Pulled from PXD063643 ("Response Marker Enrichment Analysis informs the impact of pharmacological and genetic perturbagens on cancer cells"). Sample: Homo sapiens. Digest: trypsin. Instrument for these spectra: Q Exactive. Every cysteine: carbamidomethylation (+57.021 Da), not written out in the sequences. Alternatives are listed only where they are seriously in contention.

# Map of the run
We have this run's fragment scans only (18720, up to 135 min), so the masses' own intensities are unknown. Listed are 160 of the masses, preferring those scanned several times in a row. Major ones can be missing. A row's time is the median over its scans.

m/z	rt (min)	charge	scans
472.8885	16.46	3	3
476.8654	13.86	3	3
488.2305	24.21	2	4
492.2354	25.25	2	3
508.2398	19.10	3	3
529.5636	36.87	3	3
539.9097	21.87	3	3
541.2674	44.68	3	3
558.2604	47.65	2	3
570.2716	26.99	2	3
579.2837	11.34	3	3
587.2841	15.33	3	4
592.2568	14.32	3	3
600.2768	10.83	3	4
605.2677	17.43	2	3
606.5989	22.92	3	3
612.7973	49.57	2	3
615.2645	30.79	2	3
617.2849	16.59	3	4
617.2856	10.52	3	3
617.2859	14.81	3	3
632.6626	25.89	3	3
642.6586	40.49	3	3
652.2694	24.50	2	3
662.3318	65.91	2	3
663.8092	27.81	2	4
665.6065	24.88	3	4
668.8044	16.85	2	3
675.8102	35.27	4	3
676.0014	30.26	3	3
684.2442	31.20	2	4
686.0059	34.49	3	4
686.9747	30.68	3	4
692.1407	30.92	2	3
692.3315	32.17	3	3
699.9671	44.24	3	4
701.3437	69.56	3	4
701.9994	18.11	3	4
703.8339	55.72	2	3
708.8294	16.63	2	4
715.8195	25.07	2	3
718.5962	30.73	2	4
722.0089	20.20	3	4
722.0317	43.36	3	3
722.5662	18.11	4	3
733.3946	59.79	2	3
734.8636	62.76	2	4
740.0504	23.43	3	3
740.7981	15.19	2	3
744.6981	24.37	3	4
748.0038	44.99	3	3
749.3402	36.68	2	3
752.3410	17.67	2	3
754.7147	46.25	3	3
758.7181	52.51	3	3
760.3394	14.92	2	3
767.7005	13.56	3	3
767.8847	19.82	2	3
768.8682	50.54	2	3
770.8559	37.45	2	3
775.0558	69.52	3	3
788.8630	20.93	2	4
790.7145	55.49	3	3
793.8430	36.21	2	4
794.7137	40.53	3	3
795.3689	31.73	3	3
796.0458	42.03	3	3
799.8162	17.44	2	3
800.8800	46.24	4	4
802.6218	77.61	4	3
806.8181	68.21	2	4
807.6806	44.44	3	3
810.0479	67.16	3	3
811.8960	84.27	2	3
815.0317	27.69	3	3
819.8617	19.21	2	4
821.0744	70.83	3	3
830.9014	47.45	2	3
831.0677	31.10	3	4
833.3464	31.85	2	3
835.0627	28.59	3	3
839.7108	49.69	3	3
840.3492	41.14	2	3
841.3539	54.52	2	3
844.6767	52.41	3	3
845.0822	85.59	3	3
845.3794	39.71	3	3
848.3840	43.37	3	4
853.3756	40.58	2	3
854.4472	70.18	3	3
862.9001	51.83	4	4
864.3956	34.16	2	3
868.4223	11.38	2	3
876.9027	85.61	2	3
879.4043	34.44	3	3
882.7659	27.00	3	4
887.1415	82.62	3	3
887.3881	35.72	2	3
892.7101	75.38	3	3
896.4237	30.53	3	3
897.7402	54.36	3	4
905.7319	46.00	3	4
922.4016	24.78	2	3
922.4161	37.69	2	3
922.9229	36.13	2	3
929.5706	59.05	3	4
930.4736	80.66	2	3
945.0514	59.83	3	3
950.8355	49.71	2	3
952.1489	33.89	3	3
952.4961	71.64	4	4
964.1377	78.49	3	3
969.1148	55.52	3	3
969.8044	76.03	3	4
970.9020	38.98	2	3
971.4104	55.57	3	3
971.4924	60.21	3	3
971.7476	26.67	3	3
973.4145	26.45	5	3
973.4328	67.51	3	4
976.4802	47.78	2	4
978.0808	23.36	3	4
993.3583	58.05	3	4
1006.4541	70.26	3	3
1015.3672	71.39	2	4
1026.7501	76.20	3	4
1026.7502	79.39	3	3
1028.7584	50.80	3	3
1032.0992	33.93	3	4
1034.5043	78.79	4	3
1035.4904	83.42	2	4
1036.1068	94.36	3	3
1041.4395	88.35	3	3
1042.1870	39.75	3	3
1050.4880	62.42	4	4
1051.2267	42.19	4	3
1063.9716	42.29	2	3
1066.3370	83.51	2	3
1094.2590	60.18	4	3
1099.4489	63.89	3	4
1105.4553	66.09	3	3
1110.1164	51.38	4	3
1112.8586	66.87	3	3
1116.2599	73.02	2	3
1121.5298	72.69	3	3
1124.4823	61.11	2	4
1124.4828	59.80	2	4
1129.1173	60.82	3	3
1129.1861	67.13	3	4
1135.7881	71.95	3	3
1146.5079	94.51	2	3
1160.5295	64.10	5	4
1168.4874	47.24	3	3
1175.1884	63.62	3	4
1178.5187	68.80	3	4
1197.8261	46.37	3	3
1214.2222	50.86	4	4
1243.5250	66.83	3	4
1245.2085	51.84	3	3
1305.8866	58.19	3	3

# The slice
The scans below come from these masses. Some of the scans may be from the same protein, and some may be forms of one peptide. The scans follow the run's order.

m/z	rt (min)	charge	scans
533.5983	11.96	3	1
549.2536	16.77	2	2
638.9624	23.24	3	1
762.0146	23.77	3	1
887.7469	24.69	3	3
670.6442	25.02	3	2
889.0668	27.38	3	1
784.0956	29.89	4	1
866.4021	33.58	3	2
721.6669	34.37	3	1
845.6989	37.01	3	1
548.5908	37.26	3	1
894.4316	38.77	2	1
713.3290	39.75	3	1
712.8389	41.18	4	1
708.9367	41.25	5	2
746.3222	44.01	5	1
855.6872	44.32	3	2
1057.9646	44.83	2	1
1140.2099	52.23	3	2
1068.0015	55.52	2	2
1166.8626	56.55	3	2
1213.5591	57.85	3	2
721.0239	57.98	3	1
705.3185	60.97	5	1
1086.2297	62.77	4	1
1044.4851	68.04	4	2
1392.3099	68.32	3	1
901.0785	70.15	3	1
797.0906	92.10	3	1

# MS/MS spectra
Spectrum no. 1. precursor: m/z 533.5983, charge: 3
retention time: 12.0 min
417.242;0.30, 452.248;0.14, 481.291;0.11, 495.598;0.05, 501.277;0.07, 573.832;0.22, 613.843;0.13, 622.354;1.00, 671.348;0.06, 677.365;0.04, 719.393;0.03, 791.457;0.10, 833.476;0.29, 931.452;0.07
Proposed peptide: IVS(ph)AILRAPS(ph)AQGR
Match confidence: 0.60
Not ruled out: none in contention
Peaks accounted for: 417.24 b7++, 501.28 b9++, 677.37 b6+, 833.48 b7+

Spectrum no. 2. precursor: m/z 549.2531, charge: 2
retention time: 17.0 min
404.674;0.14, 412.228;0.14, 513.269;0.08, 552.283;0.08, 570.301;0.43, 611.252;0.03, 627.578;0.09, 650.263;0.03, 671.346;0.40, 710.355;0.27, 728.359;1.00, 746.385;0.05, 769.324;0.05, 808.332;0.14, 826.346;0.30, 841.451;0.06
Proposed peptide: ASLGTGTAS(ph)PR
Match confidence: 0.95
Not ruled out: ASLGTGT(ph)ASPR (0.05)
The fragments leave the site open.
Fragments explained for the first candidate: 404.67 y8-H2O++, 412.23 y4-H3PO4+, 513.27 y5-H3PO4+, 570.30 y6-H3PO4+, 611.25 y5+, 650.26 y6-H2O+, 671.35 y7-H3PO4+, 728.36 b9-H3PO4+, 769.32 y7+, 808.33 b9-H2O+, 826.35 b9+, 841.45 y9-H3PO4+

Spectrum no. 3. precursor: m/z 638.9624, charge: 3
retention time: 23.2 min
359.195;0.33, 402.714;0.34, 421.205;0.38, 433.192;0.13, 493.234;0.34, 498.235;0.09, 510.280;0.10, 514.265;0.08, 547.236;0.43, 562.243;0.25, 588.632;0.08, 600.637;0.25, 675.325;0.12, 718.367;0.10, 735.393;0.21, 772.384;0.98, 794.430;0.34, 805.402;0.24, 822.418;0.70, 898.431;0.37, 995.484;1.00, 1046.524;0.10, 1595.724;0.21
Proposed peptide: QARPGPQSPGS(ph)PLEEER
Match confidence: 0.99
Not ruled out: none in contention
Peaks accounted for: 359.20 b7-H2O++, 402.71 b8-H2O++, 421.21 y7-H3PO4++, 498.24 y9-H3PO4++, 510.28 b5+, 547.24 y9++, 562.24 y4+, 675.33 y5+, 718.37 b7-NH3+, 735.39 b7+, 772.38 y6+, 794.43 a8+, 805.40 b8-NH3+, 822.42 b8+, 898.43 y8-H3PO4+, 995.48 y9-H3PO4+

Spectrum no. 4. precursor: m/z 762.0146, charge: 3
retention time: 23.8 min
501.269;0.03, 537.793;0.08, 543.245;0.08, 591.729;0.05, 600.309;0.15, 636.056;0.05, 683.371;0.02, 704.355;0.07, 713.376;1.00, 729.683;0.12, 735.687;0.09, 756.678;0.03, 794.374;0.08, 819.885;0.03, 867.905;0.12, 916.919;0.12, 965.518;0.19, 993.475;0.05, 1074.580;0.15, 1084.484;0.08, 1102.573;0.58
Proposed peptide: GNLELRPGGAHPGTCS(ph)PSRPGS
Match confidence: 0.55
Not ruled out: GNLELRPGGAHPGT(ph)CSPSRPGS (0.05)
The fragments leave the site open.
Fragments explained for the first candidate: 591.73 y11++, 600.31 y6+, 683.37 b6+, 965.52 b10+, 1074.58 a11+, 1084.48 y11-H3PO4+, 1102.57 b11+

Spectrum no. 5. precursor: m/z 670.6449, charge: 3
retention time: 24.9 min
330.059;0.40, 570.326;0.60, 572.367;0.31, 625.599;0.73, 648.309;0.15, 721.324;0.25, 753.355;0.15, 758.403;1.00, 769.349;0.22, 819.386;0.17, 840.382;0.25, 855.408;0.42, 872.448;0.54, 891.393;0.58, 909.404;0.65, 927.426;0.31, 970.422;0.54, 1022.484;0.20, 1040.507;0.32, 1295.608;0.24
Proposed peptide: STPSHGSVSSLNSTGSLS(ph)PK
Match confidence: 0.65
Not ruled out: STPSHGSVSSLNSTGS(ph)LSPK (0.20)
The fragments leave the site open.
Fragments explained for the first candidate: 570.33 y6-H3PO4+, 753.36 b8+, 758.40 y8-H3PO4+, 769.35 y7+, 819.39 y16++, 840.38 b9+, 872.45 y9-H3PO4+, 909.40 b10-H2O+, 927.43 b10+, 970.42 y9+, 1022.48 b11-H2O+, 1040.51 b11+

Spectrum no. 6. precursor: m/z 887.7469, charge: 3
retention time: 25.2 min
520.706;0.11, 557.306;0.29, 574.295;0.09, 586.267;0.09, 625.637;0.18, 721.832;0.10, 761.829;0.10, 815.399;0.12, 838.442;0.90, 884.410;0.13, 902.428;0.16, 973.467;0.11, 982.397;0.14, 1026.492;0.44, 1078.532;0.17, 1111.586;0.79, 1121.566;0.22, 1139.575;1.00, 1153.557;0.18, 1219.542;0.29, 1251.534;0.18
Proposed peptide: ATASPRPSSGNIPSS(ph)PTASGGGSPTSPR
Match confidence: 0.25
Not ruled out: ATASPRPSSGNIPSSPT(ph)ASGGGSPTSPR (0.20); ATASPRPSSGNIPSSPTAS(ph)GGGSPTSPR (0.10)
The fragments leave the site open.
Fragments explained for the first candidate: 557.31 y5+, 761.83 y16++, 815.40 y9+, 884.41 y10-H2O+, 902.43 y10+, 973.47 y11+, 1026.49 b11+, 1111.59 a12+, 1121.57 b12-H2O+, 1139.58 b12+, 1153.56 y13-H2O+

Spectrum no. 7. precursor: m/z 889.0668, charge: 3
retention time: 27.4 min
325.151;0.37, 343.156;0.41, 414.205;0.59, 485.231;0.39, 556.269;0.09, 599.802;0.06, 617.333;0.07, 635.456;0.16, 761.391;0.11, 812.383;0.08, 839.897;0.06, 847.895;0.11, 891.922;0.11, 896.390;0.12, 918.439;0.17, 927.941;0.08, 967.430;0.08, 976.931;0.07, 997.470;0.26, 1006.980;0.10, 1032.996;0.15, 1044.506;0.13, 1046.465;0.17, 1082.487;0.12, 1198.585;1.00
Proposed peptide: (ac)-AASAAAASAAAASAASGS(ph)PGPGEGSAGGEKR
Match confidence: 0.65
Not ruled out: (ac)-AASAAAASAAAASAAS(ph)GSPGPGEGSAGGEKR (0.15); (ac)-AASAAAASAAAAS(ph)AASGSPGPGEGSAGGEKR (0.10)
The fragments leave the site open.
Fragments explained for the first candidate: 325.15 b4-H2O+, 343.16 b4+, 414.21 b5+, 485.23 b6+, 556.27 b7+, 599.80 y13++, 617.33 y6+, 761.39 y8+, 891.92 y21-H3PO4++, 896.39 y20-H2O++, 967.43 y22-H2O++, 1044.51 y11+, 1046.47 y24-H2O++, 1082.49 y25-NH3++, 1198.59 y13+

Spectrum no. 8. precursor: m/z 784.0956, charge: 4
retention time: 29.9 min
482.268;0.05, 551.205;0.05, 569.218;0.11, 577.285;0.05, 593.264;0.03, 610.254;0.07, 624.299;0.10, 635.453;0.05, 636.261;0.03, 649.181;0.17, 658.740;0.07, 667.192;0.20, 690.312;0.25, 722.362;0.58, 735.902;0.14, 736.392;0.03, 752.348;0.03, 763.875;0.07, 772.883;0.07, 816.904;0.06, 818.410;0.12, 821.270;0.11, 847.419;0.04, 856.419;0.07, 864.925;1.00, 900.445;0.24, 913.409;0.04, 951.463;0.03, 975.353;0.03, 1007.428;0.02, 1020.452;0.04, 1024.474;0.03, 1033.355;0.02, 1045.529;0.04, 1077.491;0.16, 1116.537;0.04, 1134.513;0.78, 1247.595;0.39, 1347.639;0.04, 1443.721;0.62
Proposed peptide: SHMS(ph)GSPGPGGSNTAPSTPVIGGSDKPGMEEK
Match confidence: 0.40
Not ruled out: SHMSGS(ph)PGPGGSNTAPSTPVIGGSDKPGMEEK (0.30); S(ph)HMSGSPGPGGSNTAPSTPVIGGSDKPGMEEK (0.15)
The fragments leave the site open.
Fragments explained for the first candidate: 569.22 b6-H3PO4+, 593.26 y5+, 624.30 y12++, 649.18 b6-H2O+, 658.74 b14-H2O++, 667.19 b6+, 690.31 y6+, 722.36 y14++, 763.88 y15-H2O++, 772.88 y15++, 818.41 y7+, 821.27 b8+, 856.42 y17-NH3++, 864.93 y17++, 900.45 y18++, 975.35 b10+, 1020.45 y9+, 1077.49 y10+, 1134.51 y11+, 1247.60 y12+, 1443.72 y14+

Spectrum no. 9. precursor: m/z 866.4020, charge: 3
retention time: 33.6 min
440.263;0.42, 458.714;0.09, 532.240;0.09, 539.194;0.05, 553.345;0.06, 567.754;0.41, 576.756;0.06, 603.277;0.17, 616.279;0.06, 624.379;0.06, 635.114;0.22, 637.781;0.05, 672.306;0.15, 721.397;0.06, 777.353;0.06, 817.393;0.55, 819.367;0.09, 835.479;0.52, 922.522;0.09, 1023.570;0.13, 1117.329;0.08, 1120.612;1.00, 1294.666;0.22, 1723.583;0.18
Proposed peptide: ASPGHS(ph)PHYFAASSPTSPNALPPAR
Match confidence: 0.55
Not ruled out: AS(ph)PGHSPHYFAASSPTSPNALPPAR (0.40)
The fragments leave the site open.
Fragments explained for the first candidate: 440.26 y4+, 458.71 b9-H3PO4++, 532.24 b10-H3PO4++, 553.35 y5+, 567.75 b11-H3PO4++, 603.28 b12-H3PO4++, 616.28 b7-H3PO4+, 624.38 y6+, 721.40 y7-NH3+, 835.48 y8+, 922.52 y9+, 1023.57 y10+, 1120.61 y11+, 1294.67 y13+

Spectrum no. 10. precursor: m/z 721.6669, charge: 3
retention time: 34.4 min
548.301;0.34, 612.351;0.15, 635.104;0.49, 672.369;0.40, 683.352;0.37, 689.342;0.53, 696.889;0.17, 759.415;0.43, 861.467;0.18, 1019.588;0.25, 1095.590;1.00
Proposed peptide: (pyro)-QFDSSGS(ph)PAKPHTTLQVSGR
Match confidence: 0.55
Not ruled out: none in contention
Peaks accounted for: 548.30 y10++, 612.35 y11++, 759.42 y15-H3PO4++, 861.47 y8+, 1095.59 y10+

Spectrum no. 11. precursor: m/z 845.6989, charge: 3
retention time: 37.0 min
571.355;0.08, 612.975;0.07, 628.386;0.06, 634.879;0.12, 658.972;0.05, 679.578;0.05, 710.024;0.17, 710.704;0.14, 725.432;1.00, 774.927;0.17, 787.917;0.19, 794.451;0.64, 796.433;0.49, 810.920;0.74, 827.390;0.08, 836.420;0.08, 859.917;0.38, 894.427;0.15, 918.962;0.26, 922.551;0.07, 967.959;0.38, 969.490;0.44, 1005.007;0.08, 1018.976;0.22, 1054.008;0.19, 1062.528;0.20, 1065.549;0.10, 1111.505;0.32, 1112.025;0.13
Proposed peptide: SQDATFS(ph)PGSEQAEKS(ph)PGPIVSR
Match confidence: 0.90
Not ruled out: none in contention
Peaks accounted for: 571.36 y5+, 628.39 y6+, 725.43 y7+, 794.45 y8-H3PO4+, 810.92 y16-H3PO4++, 859.92 y16++, 894.43 y17-H3PO4++, 922.55 y9-H3PO4+, 967.96 y18-H3PO4++, 1054.01 y20-H3PO4++, 1111.51 y21-H3PO4++

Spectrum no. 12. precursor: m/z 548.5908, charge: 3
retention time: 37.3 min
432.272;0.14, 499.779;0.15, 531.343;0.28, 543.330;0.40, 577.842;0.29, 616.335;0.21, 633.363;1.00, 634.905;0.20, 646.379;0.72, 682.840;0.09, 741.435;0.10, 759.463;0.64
Proposed peptide: DM(ox)ES(ph)PTKLDVTLAK
Match confidence: 0.90
Not ruled out: none in contention
Peaks accounted for: 531.34 y5+, 543.33 y10++, 577.84 y11-H3PO4++, 646.38 y6+, 682.84 y12-NH3++, 759.46 y7+

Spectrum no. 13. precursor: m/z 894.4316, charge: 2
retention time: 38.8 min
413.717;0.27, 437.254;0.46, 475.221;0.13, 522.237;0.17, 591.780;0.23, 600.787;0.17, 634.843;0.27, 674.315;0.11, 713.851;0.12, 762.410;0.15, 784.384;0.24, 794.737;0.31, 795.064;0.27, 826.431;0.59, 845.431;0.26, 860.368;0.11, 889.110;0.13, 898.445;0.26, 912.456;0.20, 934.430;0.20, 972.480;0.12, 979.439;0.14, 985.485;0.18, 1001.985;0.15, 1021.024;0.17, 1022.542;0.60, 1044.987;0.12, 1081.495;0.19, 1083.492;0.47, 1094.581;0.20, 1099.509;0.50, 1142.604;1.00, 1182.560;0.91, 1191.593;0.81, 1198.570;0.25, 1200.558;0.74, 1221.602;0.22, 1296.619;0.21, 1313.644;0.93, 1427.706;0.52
Proposed peptide: SIVHPSYNSNTLNNDI
Match confidence: 0.99
Not ruled out: none in contention
Peaks accounted for: 437.25 b4+, 475.22 y4+, 591.78 b11-H2O++, 600.79 b11++, 784.38 b7+, 898.45 b8+, 985.49 b9+, 1081.50 b10-H2O+, 1099.51 b10+, 1182.56 b11-H2O+, 1200.56 b11+, 1296.62 b12-NH3+, 1313.64 b12+, 1427.71 b13+

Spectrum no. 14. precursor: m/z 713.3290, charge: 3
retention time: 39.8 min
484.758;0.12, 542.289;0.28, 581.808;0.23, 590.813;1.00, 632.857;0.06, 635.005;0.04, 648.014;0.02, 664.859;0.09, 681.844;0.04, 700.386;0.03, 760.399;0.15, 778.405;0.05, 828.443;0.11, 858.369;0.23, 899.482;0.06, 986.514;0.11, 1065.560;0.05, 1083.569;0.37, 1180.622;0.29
Proposed peptide: S(ph)VLGPVS(ph)TGPPPVNKPEM(ox)R
Match confidence: 0.40
Not ruled out: S(ph)VLGPVST(ph)GPPPVNKPEM(ox)R (0.10); SVLGPVS(ph)T(ph)GPPPVNKPEM(ox)R (0.05)
The fragments leave the site open.
Fragments explained for the first candidate: 484.76 y8-H2O++, 542.29 y9++, 581.81 y10-H2O++, 590.81 y10++, 986.51 y8+, 1065.56 y9-H2O+, 1083.57 y9+, 1180.62 y10+

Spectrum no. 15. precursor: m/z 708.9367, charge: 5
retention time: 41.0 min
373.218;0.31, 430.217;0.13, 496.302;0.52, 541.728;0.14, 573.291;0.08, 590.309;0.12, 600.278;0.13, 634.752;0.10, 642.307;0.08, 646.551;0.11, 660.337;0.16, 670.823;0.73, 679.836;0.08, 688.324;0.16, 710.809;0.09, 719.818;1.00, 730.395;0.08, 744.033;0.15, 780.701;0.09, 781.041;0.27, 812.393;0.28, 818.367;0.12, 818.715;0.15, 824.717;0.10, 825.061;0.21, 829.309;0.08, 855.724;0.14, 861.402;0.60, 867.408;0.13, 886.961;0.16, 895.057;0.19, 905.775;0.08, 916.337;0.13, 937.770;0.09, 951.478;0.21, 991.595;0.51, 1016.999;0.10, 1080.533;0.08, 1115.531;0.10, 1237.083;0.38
Proposed peptide: GGNVFAALIQDQS(ph)EEEEEEEKHPPKPAKPEK
Match confidence: 0.60
Not ruled out: none in contention
Peaks accounted for: 496.30 y9++, 600.28 b7-NH3+, 730.40 b8+, 886.96 y15++, 937.77 y23+++, 951.48 y16++, 991.60 y9+, 1080.53 y18++

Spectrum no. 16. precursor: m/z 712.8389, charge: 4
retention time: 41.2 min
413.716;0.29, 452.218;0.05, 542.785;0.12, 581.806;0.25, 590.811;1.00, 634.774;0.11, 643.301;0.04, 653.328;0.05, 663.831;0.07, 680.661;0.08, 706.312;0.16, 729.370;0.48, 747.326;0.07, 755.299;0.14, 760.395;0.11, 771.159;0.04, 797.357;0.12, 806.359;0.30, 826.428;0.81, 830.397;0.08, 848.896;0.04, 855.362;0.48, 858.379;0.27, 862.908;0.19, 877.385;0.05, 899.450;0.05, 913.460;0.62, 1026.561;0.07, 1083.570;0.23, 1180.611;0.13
Proposed peptide: LS(ph)PHAFKTESGEETDLISPPQEEVK
Match confidence: 0.45
Not ruled out: LSPHAFKTES(ph)GEETDLISPPQEEVK (0.25); LSPHAFKT(ph)ESGEETDLISPPQEEVK (0.15)
The fragments leave the site open.
Fragments explained for the first candidate: 413.72 y7++, 729.37 y6+, 747.33 b13++, 806.36 b15-H3PO4++, 826.43 y7+, 855.36 b15++, 862.91 b16-H3PO4++, 913.46 y8+, 1026.56 y9+

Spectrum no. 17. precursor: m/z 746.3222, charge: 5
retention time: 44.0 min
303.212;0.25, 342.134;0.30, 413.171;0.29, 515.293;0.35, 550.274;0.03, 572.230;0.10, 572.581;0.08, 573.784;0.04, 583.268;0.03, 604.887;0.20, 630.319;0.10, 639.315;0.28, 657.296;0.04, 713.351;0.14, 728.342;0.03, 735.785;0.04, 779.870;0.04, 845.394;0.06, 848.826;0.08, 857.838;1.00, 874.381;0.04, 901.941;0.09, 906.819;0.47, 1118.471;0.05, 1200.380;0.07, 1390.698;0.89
Proposed peptide: MLPHAPGVQM(ox)QAIPEDAIPEES(ph)GDEDEDDPDKR
Match confidence: 0.80
Not ruled out: M(ox)LPHAPGVQMQAIPEDAIPEES(ph)GDEDEDDPDKR (0.05)
The fragments leave the site open.
Fragments explained for the first candidate: 303.21 y2+, 515.29 y4+, 550.27 b5+, 604.89 y15+++, 630.32 y5+, 639.32 b12++, 857.84 y15-H3PO4++, 874.38 y7+, 901.94 b17++, 906.82 y15++, 1118.47 y9+, 1390.70 b13+

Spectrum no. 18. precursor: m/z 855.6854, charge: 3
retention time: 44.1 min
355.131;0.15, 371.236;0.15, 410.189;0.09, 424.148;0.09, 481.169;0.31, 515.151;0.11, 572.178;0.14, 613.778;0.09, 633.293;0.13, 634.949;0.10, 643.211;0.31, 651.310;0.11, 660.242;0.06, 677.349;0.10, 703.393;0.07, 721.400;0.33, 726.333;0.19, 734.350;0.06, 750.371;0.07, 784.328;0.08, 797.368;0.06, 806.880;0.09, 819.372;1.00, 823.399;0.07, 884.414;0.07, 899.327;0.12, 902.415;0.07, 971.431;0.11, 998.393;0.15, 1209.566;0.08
Proposed peptide: (pyro)-QENCGAQQVPAGPGTST(ph)PPSS(ph)PVR
Match confidence: 0.55
Not ruled out: (pyro)-QENCGAQQVPAGPGTST(ph)PPS(ph)SPVR (0.10); (pyro)-QENCGAQQVPAGPGT(ph)STPPSS(ph)PVR (0.10); (pyro)-QENCGAQQVPAGPGTS(ph)TPPSS(ph)PVR (0.10)
The fragments leave the site open.
Fragments explained for the first candidate: 371.24 y3+, 410.19 y7++, 515.15 b4+, 572.18 b5+, 643.21 b6+, 721.40 y7-H3PO4+, 784.33 y15++, 819.37 y7+, 899.33 b8+, 902.42 y8-H3PO4+, 998.39 b9+

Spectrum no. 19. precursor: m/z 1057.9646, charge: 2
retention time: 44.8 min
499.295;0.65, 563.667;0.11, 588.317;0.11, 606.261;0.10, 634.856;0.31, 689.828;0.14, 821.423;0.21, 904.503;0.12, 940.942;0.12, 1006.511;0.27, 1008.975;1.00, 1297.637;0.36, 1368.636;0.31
Proposed peptide: GNFGGS(ph)FAGSFGGAGGHAPGVAR
Match confidence: 0.60
Not ruled out: none in contention
Peaks accounted for: 499.30 y5+, 821.42 y9+, 1006.51 y12+, 1008.98 prec-H3PO4++, 1297.64 y15+

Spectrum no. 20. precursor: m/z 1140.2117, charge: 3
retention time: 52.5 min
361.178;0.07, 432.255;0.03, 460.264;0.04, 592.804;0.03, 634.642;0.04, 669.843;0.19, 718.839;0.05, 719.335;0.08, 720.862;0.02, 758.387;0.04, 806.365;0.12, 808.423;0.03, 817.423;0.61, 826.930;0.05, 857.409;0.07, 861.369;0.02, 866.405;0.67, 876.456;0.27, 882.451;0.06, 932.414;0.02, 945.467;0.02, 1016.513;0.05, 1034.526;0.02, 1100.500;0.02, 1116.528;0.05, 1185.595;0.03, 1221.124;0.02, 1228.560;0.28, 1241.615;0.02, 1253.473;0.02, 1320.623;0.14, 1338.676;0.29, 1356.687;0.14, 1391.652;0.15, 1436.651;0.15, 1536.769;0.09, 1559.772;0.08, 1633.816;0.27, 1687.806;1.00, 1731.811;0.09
Proposed peptide: AFAAVPTSHPPEDAPAQPPTPGPAAS(ph)PEQLSFR
Match confidence: 0.90
Not ruled out: none in contention
Peaks accounted for: 460.26 b5+, 592.80 y11-H3PO4++, 669.84 y13-H3PO4++, 718.84 y13++, 719.34 y13++ isotope, 817.42 y16-H3PO4++, 857.41 y16-H2O++, 866.41 y16++, 876.46 y7+, 882.45 b9+, 945.47 y8-H3PO4+, 1016.51 y9-H3PO4+, 1116.53 y32+++, 1241.62 y12-H3PO4+, 1320.62 b13+, 1338.68 y13-H3PO4+, 1391.65 b14+, 1436.65 y13+, 1536.77 y15-H3PO4+, 1559.77 b16+, 1633.82 y16-H3PO4+, 1687.81 b17+, 1731.81 y16+

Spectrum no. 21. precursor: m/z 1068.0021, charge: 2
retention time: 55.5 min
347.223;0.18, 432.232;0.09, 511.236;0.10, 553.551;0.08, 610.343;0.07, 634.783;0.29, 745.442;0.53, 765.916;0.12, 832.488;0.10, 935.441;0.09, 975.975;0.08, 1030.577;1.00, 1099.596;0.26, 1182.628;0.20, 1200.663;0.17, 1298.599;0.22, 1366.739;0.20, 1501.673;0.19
Proposed peptide: TATVSS(ph)PLTS(ph)PTSPSTLSLK
Match confidence: 0.55
Not ruled out: TATVS(ph)SPLTS(ph)PTSPSTLSLK (0.15); TAT(ph)VSSPLTS(ph)PTSPSTLSLK (0.10); T(ph)ATVSSPLTS(ph)PTSPSTLSLK (0.05)
The fragments leave the site open.
Fragments explained for the first candidate: 347.22 y3+, 745.44 y7+, 832.49 y8+, 1030.58 y10+, 1099.60 y11-H3PO4+, 1200.66 y12-H3PO4+, 1298.60 y12+

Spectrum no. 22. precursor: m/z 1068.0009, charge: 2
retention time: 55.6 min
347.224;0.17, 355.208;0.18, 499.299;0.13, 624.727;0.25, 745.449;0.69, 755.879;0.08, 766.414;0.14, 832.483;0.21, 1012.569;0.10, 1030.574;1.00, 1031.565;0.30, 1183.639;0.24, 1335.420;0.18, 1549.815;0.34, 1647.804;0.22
Proposed peptide: TATVSS(ph)PLTS(ph)PTSPSTLSLK
Match confidence: 0.30
Not ruled out: TATVS(ph)SPLTS(ph)PTSPSTLSLK (0.10)
The fragments leave the site open.
Fragments explained for the first candidate: 347.22 y3+, 745.45 y7+, 832.48 y8+, 1012.57 y10-H2O+, 1030.57 y10+

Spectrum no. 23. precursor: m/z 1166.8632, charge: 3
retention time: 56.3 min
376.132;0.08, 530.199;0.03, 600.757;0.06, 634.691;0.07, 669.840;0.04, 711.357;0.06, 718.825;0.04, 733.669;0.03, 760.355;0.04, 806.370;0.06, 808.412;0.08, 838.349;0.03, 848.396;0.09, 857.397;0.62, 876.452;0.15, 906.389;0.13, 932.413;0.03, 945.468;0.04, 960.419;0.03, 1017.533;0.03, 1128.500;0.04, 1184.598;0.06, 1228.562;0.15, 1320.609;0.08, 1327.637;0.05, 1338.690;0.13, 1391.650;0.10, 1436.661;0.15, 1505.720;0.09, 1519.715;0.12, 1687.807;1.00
Compared with scan 20, the neutral mass is about 79.95 Da heavier. Shared peaks include that scan's b13+, b14+, b17+, y7+, y13+ and y13++. Moved by the same mass, divided by the ion's charge: scan 20's y16++ to 906.39.
Proposed peptide: AFAAVPTSHPPEDAPAQPPT(ph)PGPAAS(ph)PEQLSFR
Match confidence: 0.90
Not ruled out: none in contention
Peaks accounted for: 530.20 internal PPT(ph)PG, 669.84 y13-H3PO4++, 718.83 y13++, 760.36 y14-H3PO4++, 857.40 y16-H3PO4++, 876.45 y7+, 906.39 y16++, 945.47 y8-H3PO4+, 1184.60 y11-H3PO4+, 1228.56 b25++, 1320.61 b13+, 1338.69 y13-H3PO4+, 1391.65 b14+, 1436.66 y13+, 1687.81 b17+

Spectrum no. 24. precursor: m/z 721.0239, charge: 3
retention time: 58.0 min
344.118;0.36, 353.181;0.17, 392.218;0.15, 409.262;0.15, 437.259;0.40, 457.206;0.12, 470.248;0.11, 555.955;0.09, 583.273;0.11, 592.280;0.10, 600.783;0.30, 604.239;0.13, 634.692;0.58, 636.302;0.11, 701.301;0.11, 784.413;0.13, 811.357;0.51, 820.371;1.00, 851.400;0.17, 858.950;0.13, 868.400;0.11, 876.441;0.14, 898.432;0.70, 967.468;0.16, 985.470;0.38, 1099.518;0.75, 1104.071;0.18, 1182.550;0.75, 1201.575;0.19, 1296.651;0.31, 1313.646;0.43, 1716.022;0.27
Against scan 13, the neutral mass is about 373.20 Da heavier. The peaks in common include scan 13's b4+, b8+, b9+, b10+, b11++ and b12+.
Proposed peptide: SIVHPSYNSNTLNNDIM(ox)LI
Match confidence: 0.90
Not ruled out: none in contention
Peaks accounted for: 344.12 internal NND, 392.22 y3+, 437.26 b4+, 457.21 internal LNND, 592.28 b11-NH3++, 600.78 b11++, 784.41 b7+, 820.37 b15-NH3++, 898.43 b8+, 967.47 b9-H2O+, 985.47 b9+, 1099.52 b10+, 1182.55 b11-H2O+, 1313.65 b12+

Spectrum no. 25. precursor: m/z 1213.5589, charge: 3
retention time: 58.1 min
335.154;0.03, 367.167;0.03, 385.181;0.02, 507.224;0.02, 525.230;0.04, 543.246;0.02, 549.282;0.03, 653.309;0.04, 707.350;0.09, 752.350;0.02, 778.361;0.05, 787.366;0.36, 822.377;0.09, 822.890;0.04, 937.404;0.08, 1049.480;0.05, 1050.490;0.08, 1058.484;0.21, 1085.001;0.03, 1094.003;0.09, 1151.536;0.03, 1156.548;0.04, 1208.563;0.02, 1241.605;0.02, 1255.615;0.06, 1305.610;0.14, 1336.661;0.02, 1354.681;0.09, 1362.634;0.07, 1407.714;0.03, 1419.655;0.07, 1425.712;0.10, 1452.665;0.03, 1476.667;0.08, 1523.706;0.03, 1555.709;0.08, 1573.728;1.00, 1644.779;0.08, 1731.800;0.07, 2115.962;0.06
Proposed peptide: LAS(ph)PSGSTSSGLEVVAPEGTSAPGGGPGTLDDSATICR
Match confidence: 0.35
Not ruled out: LASPSGS(ph)TSSGLEVVAPEGTSAPGGGPGTLDDSATICR (0.15); LASPSGSTS(ph)SGLEVVAPEGTSAPGGGPGTLDDSATICR (0.15); LASPSGSTSS(ph)GLEVVAPEGTSAPGGGPGTLDDSATICR (0.15)
The fragments leave the site open.
Fragments explained for the first candidate: 335.15 y2+, 549.28 y4+, 653.31 y12++, 707.35 y6+, 778.36 y16-H2O++, 787.37 y16++, 822.38 y7+, 822.89 y17++, 937.40 y8+, 1049.48 y22-H2O++, 1050.49 y9+, 1058.48 y22++, 1085.00 y23-H2O++, 1094.00 y23++, 1151.54 y10+, 1156.55 b13-H3PO4+, 1208.56 y11+, 1255.62 b14-H3PO4+, 1305.61 y12+, 1354.68 b15-H3PO4+, 1362.63 y13+, 1419.66 y14+, 1425.71 b16-H3PO4+, 1452.67 b15+, 1476.67 y15+, 1523.71 b16+, 1555.71 y16-H2O+, 1573.73 y16+, 1644.78 y17+, 1731.80 y18+, 2115.96 y22+

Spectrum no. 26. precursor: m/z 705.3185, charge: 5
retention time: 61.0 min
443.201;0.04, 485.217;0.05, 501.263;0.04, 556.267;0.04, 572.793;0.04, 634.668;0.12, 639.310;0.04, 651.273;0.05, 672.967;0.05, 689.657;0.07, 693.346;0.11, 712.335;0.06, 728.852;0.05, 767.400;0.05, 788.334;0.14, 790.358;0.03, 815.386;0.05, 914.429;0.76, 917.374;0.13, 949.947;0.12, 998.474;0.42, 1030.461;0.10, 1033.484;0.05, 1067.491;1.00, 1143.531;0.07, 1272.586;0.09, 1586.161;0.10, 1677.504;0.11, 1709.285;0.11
Proposed peptide: STAPSAAASASASAAASS(ph)PAGGGAEALELLEHCGVCR
Match confidence: 0.30
Not ruled out: STAPSAAASASAS(ph)AAASSPAGGGAEALELLEHCGVCR (0.10); STAPS(ph)AAASASASAAASSPAGGGAEALELLEHCGVCR (0.10); STAPSAAASAS(ph)ASAAASSPAGGGAEALELLEHCGVCR (0.10)
The fragments leave the site open.
Fragments explained for the first candidate: 639.31 b8-H2O+, 651.27 y5+, 693.35 y11++, 728.85 y12++, 788.33 y6+, 815.39 b10+, 914.43 y17++, 917.37 y7+, 949.95 y18++, 998.47 y19++, 1030.46 y8+, 1143.53 y9+, 1272.59 y10+, 1709.29 y36-H2O++

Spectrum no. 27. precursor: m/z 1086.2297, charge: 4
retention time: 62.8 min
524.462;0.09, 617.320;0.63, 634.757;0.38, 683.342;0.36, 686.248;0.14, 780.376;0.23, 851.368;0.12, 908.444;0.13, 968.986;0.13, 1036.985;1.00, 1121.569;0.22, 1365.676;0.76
Proposed peptide: VRSS(ph)DMDQQEDM(ox)ISGVENSNVSENDIPFNVQYPGQTSK picked at isotope +1
Match confidence: 0.15
Not ruled out: VRS(ph)SDMDQQEDM(ox)ISGVENSNVSENDIPFNVQYPGQTSK picked at isotope +1 (0.10); VRSSDMDQQEDM(ox)ISGVENSNVS(ph)ENDIPFNVQYPGQTSK picked at isotope +1 (0.05); VRSSDMDQQEDM(ox)ISGVENS(ph)NVSENDIPFNVQYPGQTSK picked at isotope +1 (0.05)
The fragments leave the site open.
Fragments explained for the first candidate: 617.32 y6+, 683.34 y12++, 686.25 b11++, 780.38 y7+, 908.44 y8+, 1121.57 y10+, 1365.68 y12+

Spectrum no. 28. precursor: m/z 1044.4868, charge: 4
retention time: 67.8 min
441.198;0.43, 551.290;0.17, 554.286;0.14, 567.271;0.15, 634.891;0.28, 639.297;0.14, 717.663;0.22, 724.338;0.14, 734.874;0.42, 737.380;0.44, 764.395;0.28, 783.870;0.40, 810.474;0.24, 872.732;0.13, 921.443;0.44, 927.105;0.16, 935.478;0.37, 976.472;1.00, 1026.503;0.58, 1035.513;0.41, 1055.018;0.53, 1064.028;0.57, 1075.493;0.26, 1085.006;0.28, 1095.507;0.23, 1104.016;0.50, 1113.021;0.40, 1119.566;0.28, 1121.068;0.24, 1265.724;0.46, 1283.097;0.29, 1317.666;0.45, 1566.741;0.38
Proposed peptide: LAEAPSPAPTPSPT(ph)PVEDLGPQTSTSPGRLS(ph)PDFAEELR
Match confidence: 0.45
Not ruled out: LAEAPSPAPTPS(ph)PTPVEDLGPQTSTSPGRLS(ph)PDFAEELR (0.10)
The fragments leave the site open.
Fragments explained for the first candidate: 441.20 internal PVED, 551.29 b6-H2O+, 554.29 internal PVEDL, 734.87 y13-H3PO4++, 737.38 b8+, 764.40 y6+, 783.87 y13++, 921.44 y16++, 935.48 b10+, 976.47 y8+, 1035.51 y19-H3PO4++, 1064.03 y20-H3PO4++, 1075.49 y19-H2O++, 1104.02 y20-H2O++, 1113.02 y20++, 1119.57 b12+, 1283.10 y23-NH3++, 1566.74 y13+

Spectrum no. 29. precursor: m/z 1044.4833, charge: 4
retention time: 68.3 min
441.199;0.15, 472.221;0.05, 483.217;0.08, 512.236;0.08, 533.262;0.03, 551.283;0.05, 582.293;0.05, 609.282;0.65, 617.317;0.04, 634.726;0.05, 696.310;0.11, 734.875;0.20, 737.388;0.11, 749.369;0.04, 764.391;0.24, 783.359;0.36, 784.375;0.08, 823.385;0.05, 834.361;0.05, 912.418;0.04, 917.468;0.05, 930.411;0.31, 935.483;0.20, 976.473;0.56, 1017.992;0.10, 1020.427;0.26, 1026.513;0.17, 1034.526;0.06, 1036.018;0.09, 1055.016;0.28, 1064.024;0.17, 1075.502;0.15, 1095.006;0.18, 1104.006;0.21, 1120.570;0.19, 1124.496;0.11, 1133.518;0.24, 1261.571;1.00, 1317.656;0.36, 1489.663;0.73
Proposed peptide: LAEAPSPAPTPSPTPVEDLGPQTSTS(ph)PGRLS(ph)PDFAEELR
Match confidence: 0.45
Not ruled out: LAEAPSPAPTPSPTPVEDLGPQTS(ph)TSPGRLS(ph)PDFAEELR (0.15); LAEAPSPAPTPSPTPVEDLGPQTST(ph)SPGRLS(ph)PDFAEELR (0.10); LAEAPSPAPTPSPT(ph)PVEDLGPQTSTSPGRLS(ph)PDFAEELR (0.10)
The fragments leave the site open.
Fragments explained for the first candidate: 441.20 internal PVED, 551.28 b6-H2O+, 617.32 y5+, 734.88 y13-H3PO4++, 737.39 b8+, 764.39 y6+, 912.42 y16-H3PO4++, 917.47 b10-H2O+, 935.48 b10+, 976.47 y8+, 1075.50 y19-H3PO4++, 1104.01 y20-H3PO4++, 1124.50 y19++, 1317.66 b14+

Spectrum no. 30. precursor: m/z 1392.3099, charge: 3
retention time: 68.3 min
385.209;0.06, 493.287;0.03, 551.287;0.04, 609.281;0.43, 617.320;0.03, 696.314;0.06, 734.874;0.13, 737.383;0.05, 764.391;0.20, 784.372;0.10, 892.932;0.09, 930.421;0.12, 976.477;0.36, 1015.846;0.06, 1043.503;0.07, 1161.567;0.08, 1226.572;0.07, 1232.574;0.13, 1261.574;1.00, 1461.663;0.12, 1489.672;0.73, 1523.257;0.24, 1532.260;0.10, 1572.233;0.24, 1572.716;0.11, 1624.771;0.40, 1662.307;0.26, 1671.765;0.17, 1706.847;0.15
Proposed peptide: LAEAPSPAPTPSPT(ph)PVEDLGPQTSTSPGRLS(ph)PDFAEELR
Match confidence: 0.10
Not ruled out: LAEAPSPAPTPS(ph)PTPVEDLGPQTSTSPGRLS(ph)PDFAEELR (0.10); LAEAPSPAPT(ph)PSPTPVEDLGPQTSTSPGRLS(ph)PDFAEELR (0.10); LAEAPSPAPTPSPTPVEDLGPQTSTS(ph)PGRLS(ph)PDFAEELR (0.05)
The fragments leave the site open.
Fragments explained for the first candidate: 385.21 b4+, 551.29 b6-H2O+, 617.32 y5+, 734.87 y13-H3PO4++, 737.38 b8+, 764.39 y6+, 976.48 y8+, 1572.23 y28++

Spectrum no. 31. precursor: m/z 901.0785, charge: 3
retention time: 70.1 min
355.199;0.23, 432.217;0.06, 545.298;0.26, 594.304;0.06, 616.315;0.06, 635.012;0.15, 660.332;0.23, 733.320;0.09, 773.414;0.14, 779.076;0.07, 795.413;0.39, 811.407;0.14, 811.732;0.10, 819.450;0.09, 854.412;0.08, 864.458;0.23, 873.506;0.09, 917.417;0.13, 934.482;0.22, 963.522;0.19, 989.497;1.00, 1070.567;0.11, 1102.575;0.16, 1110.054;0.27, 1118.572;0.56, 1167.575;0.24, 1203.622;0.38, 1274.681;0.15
Proposed peptide: DGPPS(ph)ALGSRES(ph)LATLSELDLGAER
Match confidence: 0.35
Not ruled out: DGPPS(ph)ALGS(ph)RESLATLSELDLGAER (0.30); DGPPSALGS(ph)RES(ph)LATLSELDLGAER (0.20)
The fragments leave the site open.
Fragments explained for the first candidate: 432.22 y4+, 545.30 y5+, 660.33 y6+, 773.41 y7+, 989.50 y9+, 1102.58 y10+, 1167.58 y22-H3PO4++, 1203.62 y11+, 1274.68 y12+

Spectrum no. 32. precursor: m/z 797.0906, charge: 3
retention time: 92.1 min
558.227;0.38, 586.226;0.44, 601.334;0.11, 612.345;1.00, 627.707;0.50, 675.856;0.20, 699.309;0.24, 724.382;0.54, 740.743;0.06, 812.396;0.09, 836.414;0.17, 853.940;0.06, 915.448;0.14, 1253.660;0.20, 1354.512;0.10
Proposed peptide: QPS(ph)PLLLLPPPAGLTSDPGPSVR
Match confidence: 0.60
Not ruled out: none in contention
Peaks accounted for: 586.23 b5-NH3+, 612.35 y6+, 675.86 y14++, 699.31 b6-NH3+, 724.38 y15++, 812.40 b7-NH3+, 915.45 y9+, 1253.66 y13+

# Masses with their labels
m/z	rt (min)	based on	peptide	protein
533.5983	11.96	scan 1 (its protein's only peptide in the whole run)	IVS(ph)AILRAPS(ph)AQGR (uncertain)	OR1P1, if the peptide is right (rests on one peptide)
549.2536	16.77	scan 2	ASLGTGTAS(ph)PR (site uncertain)	BIN2
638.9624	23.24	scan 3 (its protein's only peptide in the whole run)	QARPGPQSPGS(ph)PLEEER	NCF1B (or a close relative) (rests on one peptide)
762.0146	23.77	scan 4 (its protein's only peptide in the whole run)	GNLELRPGGAHPGTCS(ph)PSRPGS (uncertain)	CDK5RAP2, if the peptide is right (rests on one peptide)
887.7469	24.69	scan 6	ATASPRPSSGNIPSS(ph)PTASGGGSPTSPR (only a guess)	BIN2, if the peptide is right
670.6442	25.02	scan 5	STPSHGSVSSLNSTGSLS(ph)PK (site uncertain)	EPS15L1
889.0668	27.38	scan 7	(ac)-AASAAAASAAAASAASGS(ph)PGPGEGSAGGEKR (site uncertain)	TRIM28
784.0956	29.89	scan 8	SHMS(ph)GSPGPGGSNTAPSTPVIGGSDKPGMEEK (site uncertain)	ESYT2
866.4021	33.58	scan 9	ASPGHS(ph)PHYFAASSPTSPNALPPAR (site uncertain)	NUP210
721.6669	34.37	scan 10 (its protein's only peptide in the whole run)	(pyro)-QFDSSGS(ph)PAKPHTTLQVSGR (uncertain)	PALB2, if the peptide is right (rests on one peptide)
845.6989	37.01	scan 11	SQDATFS(ph)PGSEQAEKS(ph)PGPIVSR	ZC3HC1
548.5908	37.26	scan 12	DM(ox)ES(ph)PTKLDVTLAK	MAP4
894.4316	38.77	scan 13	SIVHPSYNSNTLNNDI	PRSS1 of Bos taurus, a contaminant
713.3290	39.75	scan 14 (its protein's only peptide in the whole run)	S(ph)VLGPVS(ph)TGPPPVNKPEM(ox)R (only a guess)	FAM90A27P, if the peptide is right (rests on one peptide)
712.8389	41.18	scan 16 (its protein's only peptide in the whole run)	LS(ph)PHAFKTESGEETDLISPPQEEVK (site uncertain)	TGOLN2 (rests on one peptide)
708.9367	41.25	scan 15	GGNVFAALIQDQS(ph)EEEEEEEKHPPKPAKPEK (uncertain)	ABCF1, if the peptide is right
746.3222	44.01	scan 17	MLPHAPGVQM(ox)QAIPEDAIPEES(ph)GDEDEDDPDKR (site uncertain)	HDAC1
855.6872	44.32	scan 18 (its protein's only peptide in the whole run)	(pyro)-QENCGAQQVPAGPGTST(ph)PPSS(ph)PVR (site uncertain)	DUS3L (rests on one peptide)
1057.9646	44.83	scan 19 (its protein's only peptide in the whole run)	GNFGGS(ph)FAGSFGGAGGHAPGVAR (uncertain)	HNRNPM, if the peptide is right (rests on one peptide)
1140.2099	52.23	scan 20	AFAAVPTSHPPEDAPAQPPTPGPAAS(ph)PEQLSFR	SCRIB
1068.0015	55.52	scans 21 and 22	TATVSS(ph)PLTS(ph)PTSPSTLSLK (site uncertain)	BIN2
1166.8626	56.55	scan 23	AFAAVPTSHPPEDAPAQPPT(ph)PGPAAS(ph)PEQLSFR	SCRIB
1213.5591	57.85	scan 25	LAS(ph)PSGSTSSGLEVVAPEGTSAPGGGPGTLDDSATICR (only a guess)	TRIM28, if the peptide is right
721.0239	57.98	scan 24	SIVHPSYNSNTLNNDIM(ox)LI	PRSS1 of Bos taurus, a contaminant
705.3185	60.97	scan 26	STAPSAAASASASAAASS(ph)PAGGGAEALELLEHCGVCR (only a guess)	TRIM28, if the peptide is right
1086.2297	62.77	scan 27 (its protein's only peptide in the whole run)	VRSS(ph)DMDQQEDM(ox)ISGVENSNVSENDIPFNVQYPGQTSK picked at isotope +1 (only a guess)	NIPBL, if the peptide is right (rests on one peptide)
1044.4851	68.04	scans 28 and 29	LAEAPSPAPTPSPT(ph)PVEDLGPQTSTSPGRLS(ph)PDFAEELR (only a guess)	a variant or close relative of SCRIB, if the peptide is right
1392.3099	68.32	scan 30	LAEAPSPAPTPSPT(ph)PVEDLGPQTSTSPGRLS(ph)PDFAEELR (only a guess)	a variant or close relative of SCRIB, if the peptide is right
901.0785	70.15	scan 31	DGPPS(ph)ALGSRES(ph)LATLSELDLGAER (site uncertain)	RASAL3
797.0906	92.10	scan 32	QPS(ph)PLLLLPPPAGLTSDPGPSVR (uncertain)	CIC, if the peptide is right

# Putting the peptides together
- Scans 2 and 21: 2 peptides of Bridging integrator 2 (BIN2, Q9UBW5). These scans cover residues 268-287 and 450-460 of its 565 residues. Scans 6 and 22 may belong here too.
- Scans 13 and 24: 2 peptides of Serine protease 1 (PRSS1, P00760, Bos taurus), a common contaminant. These scans cover residues 93-111 of its 246 residues.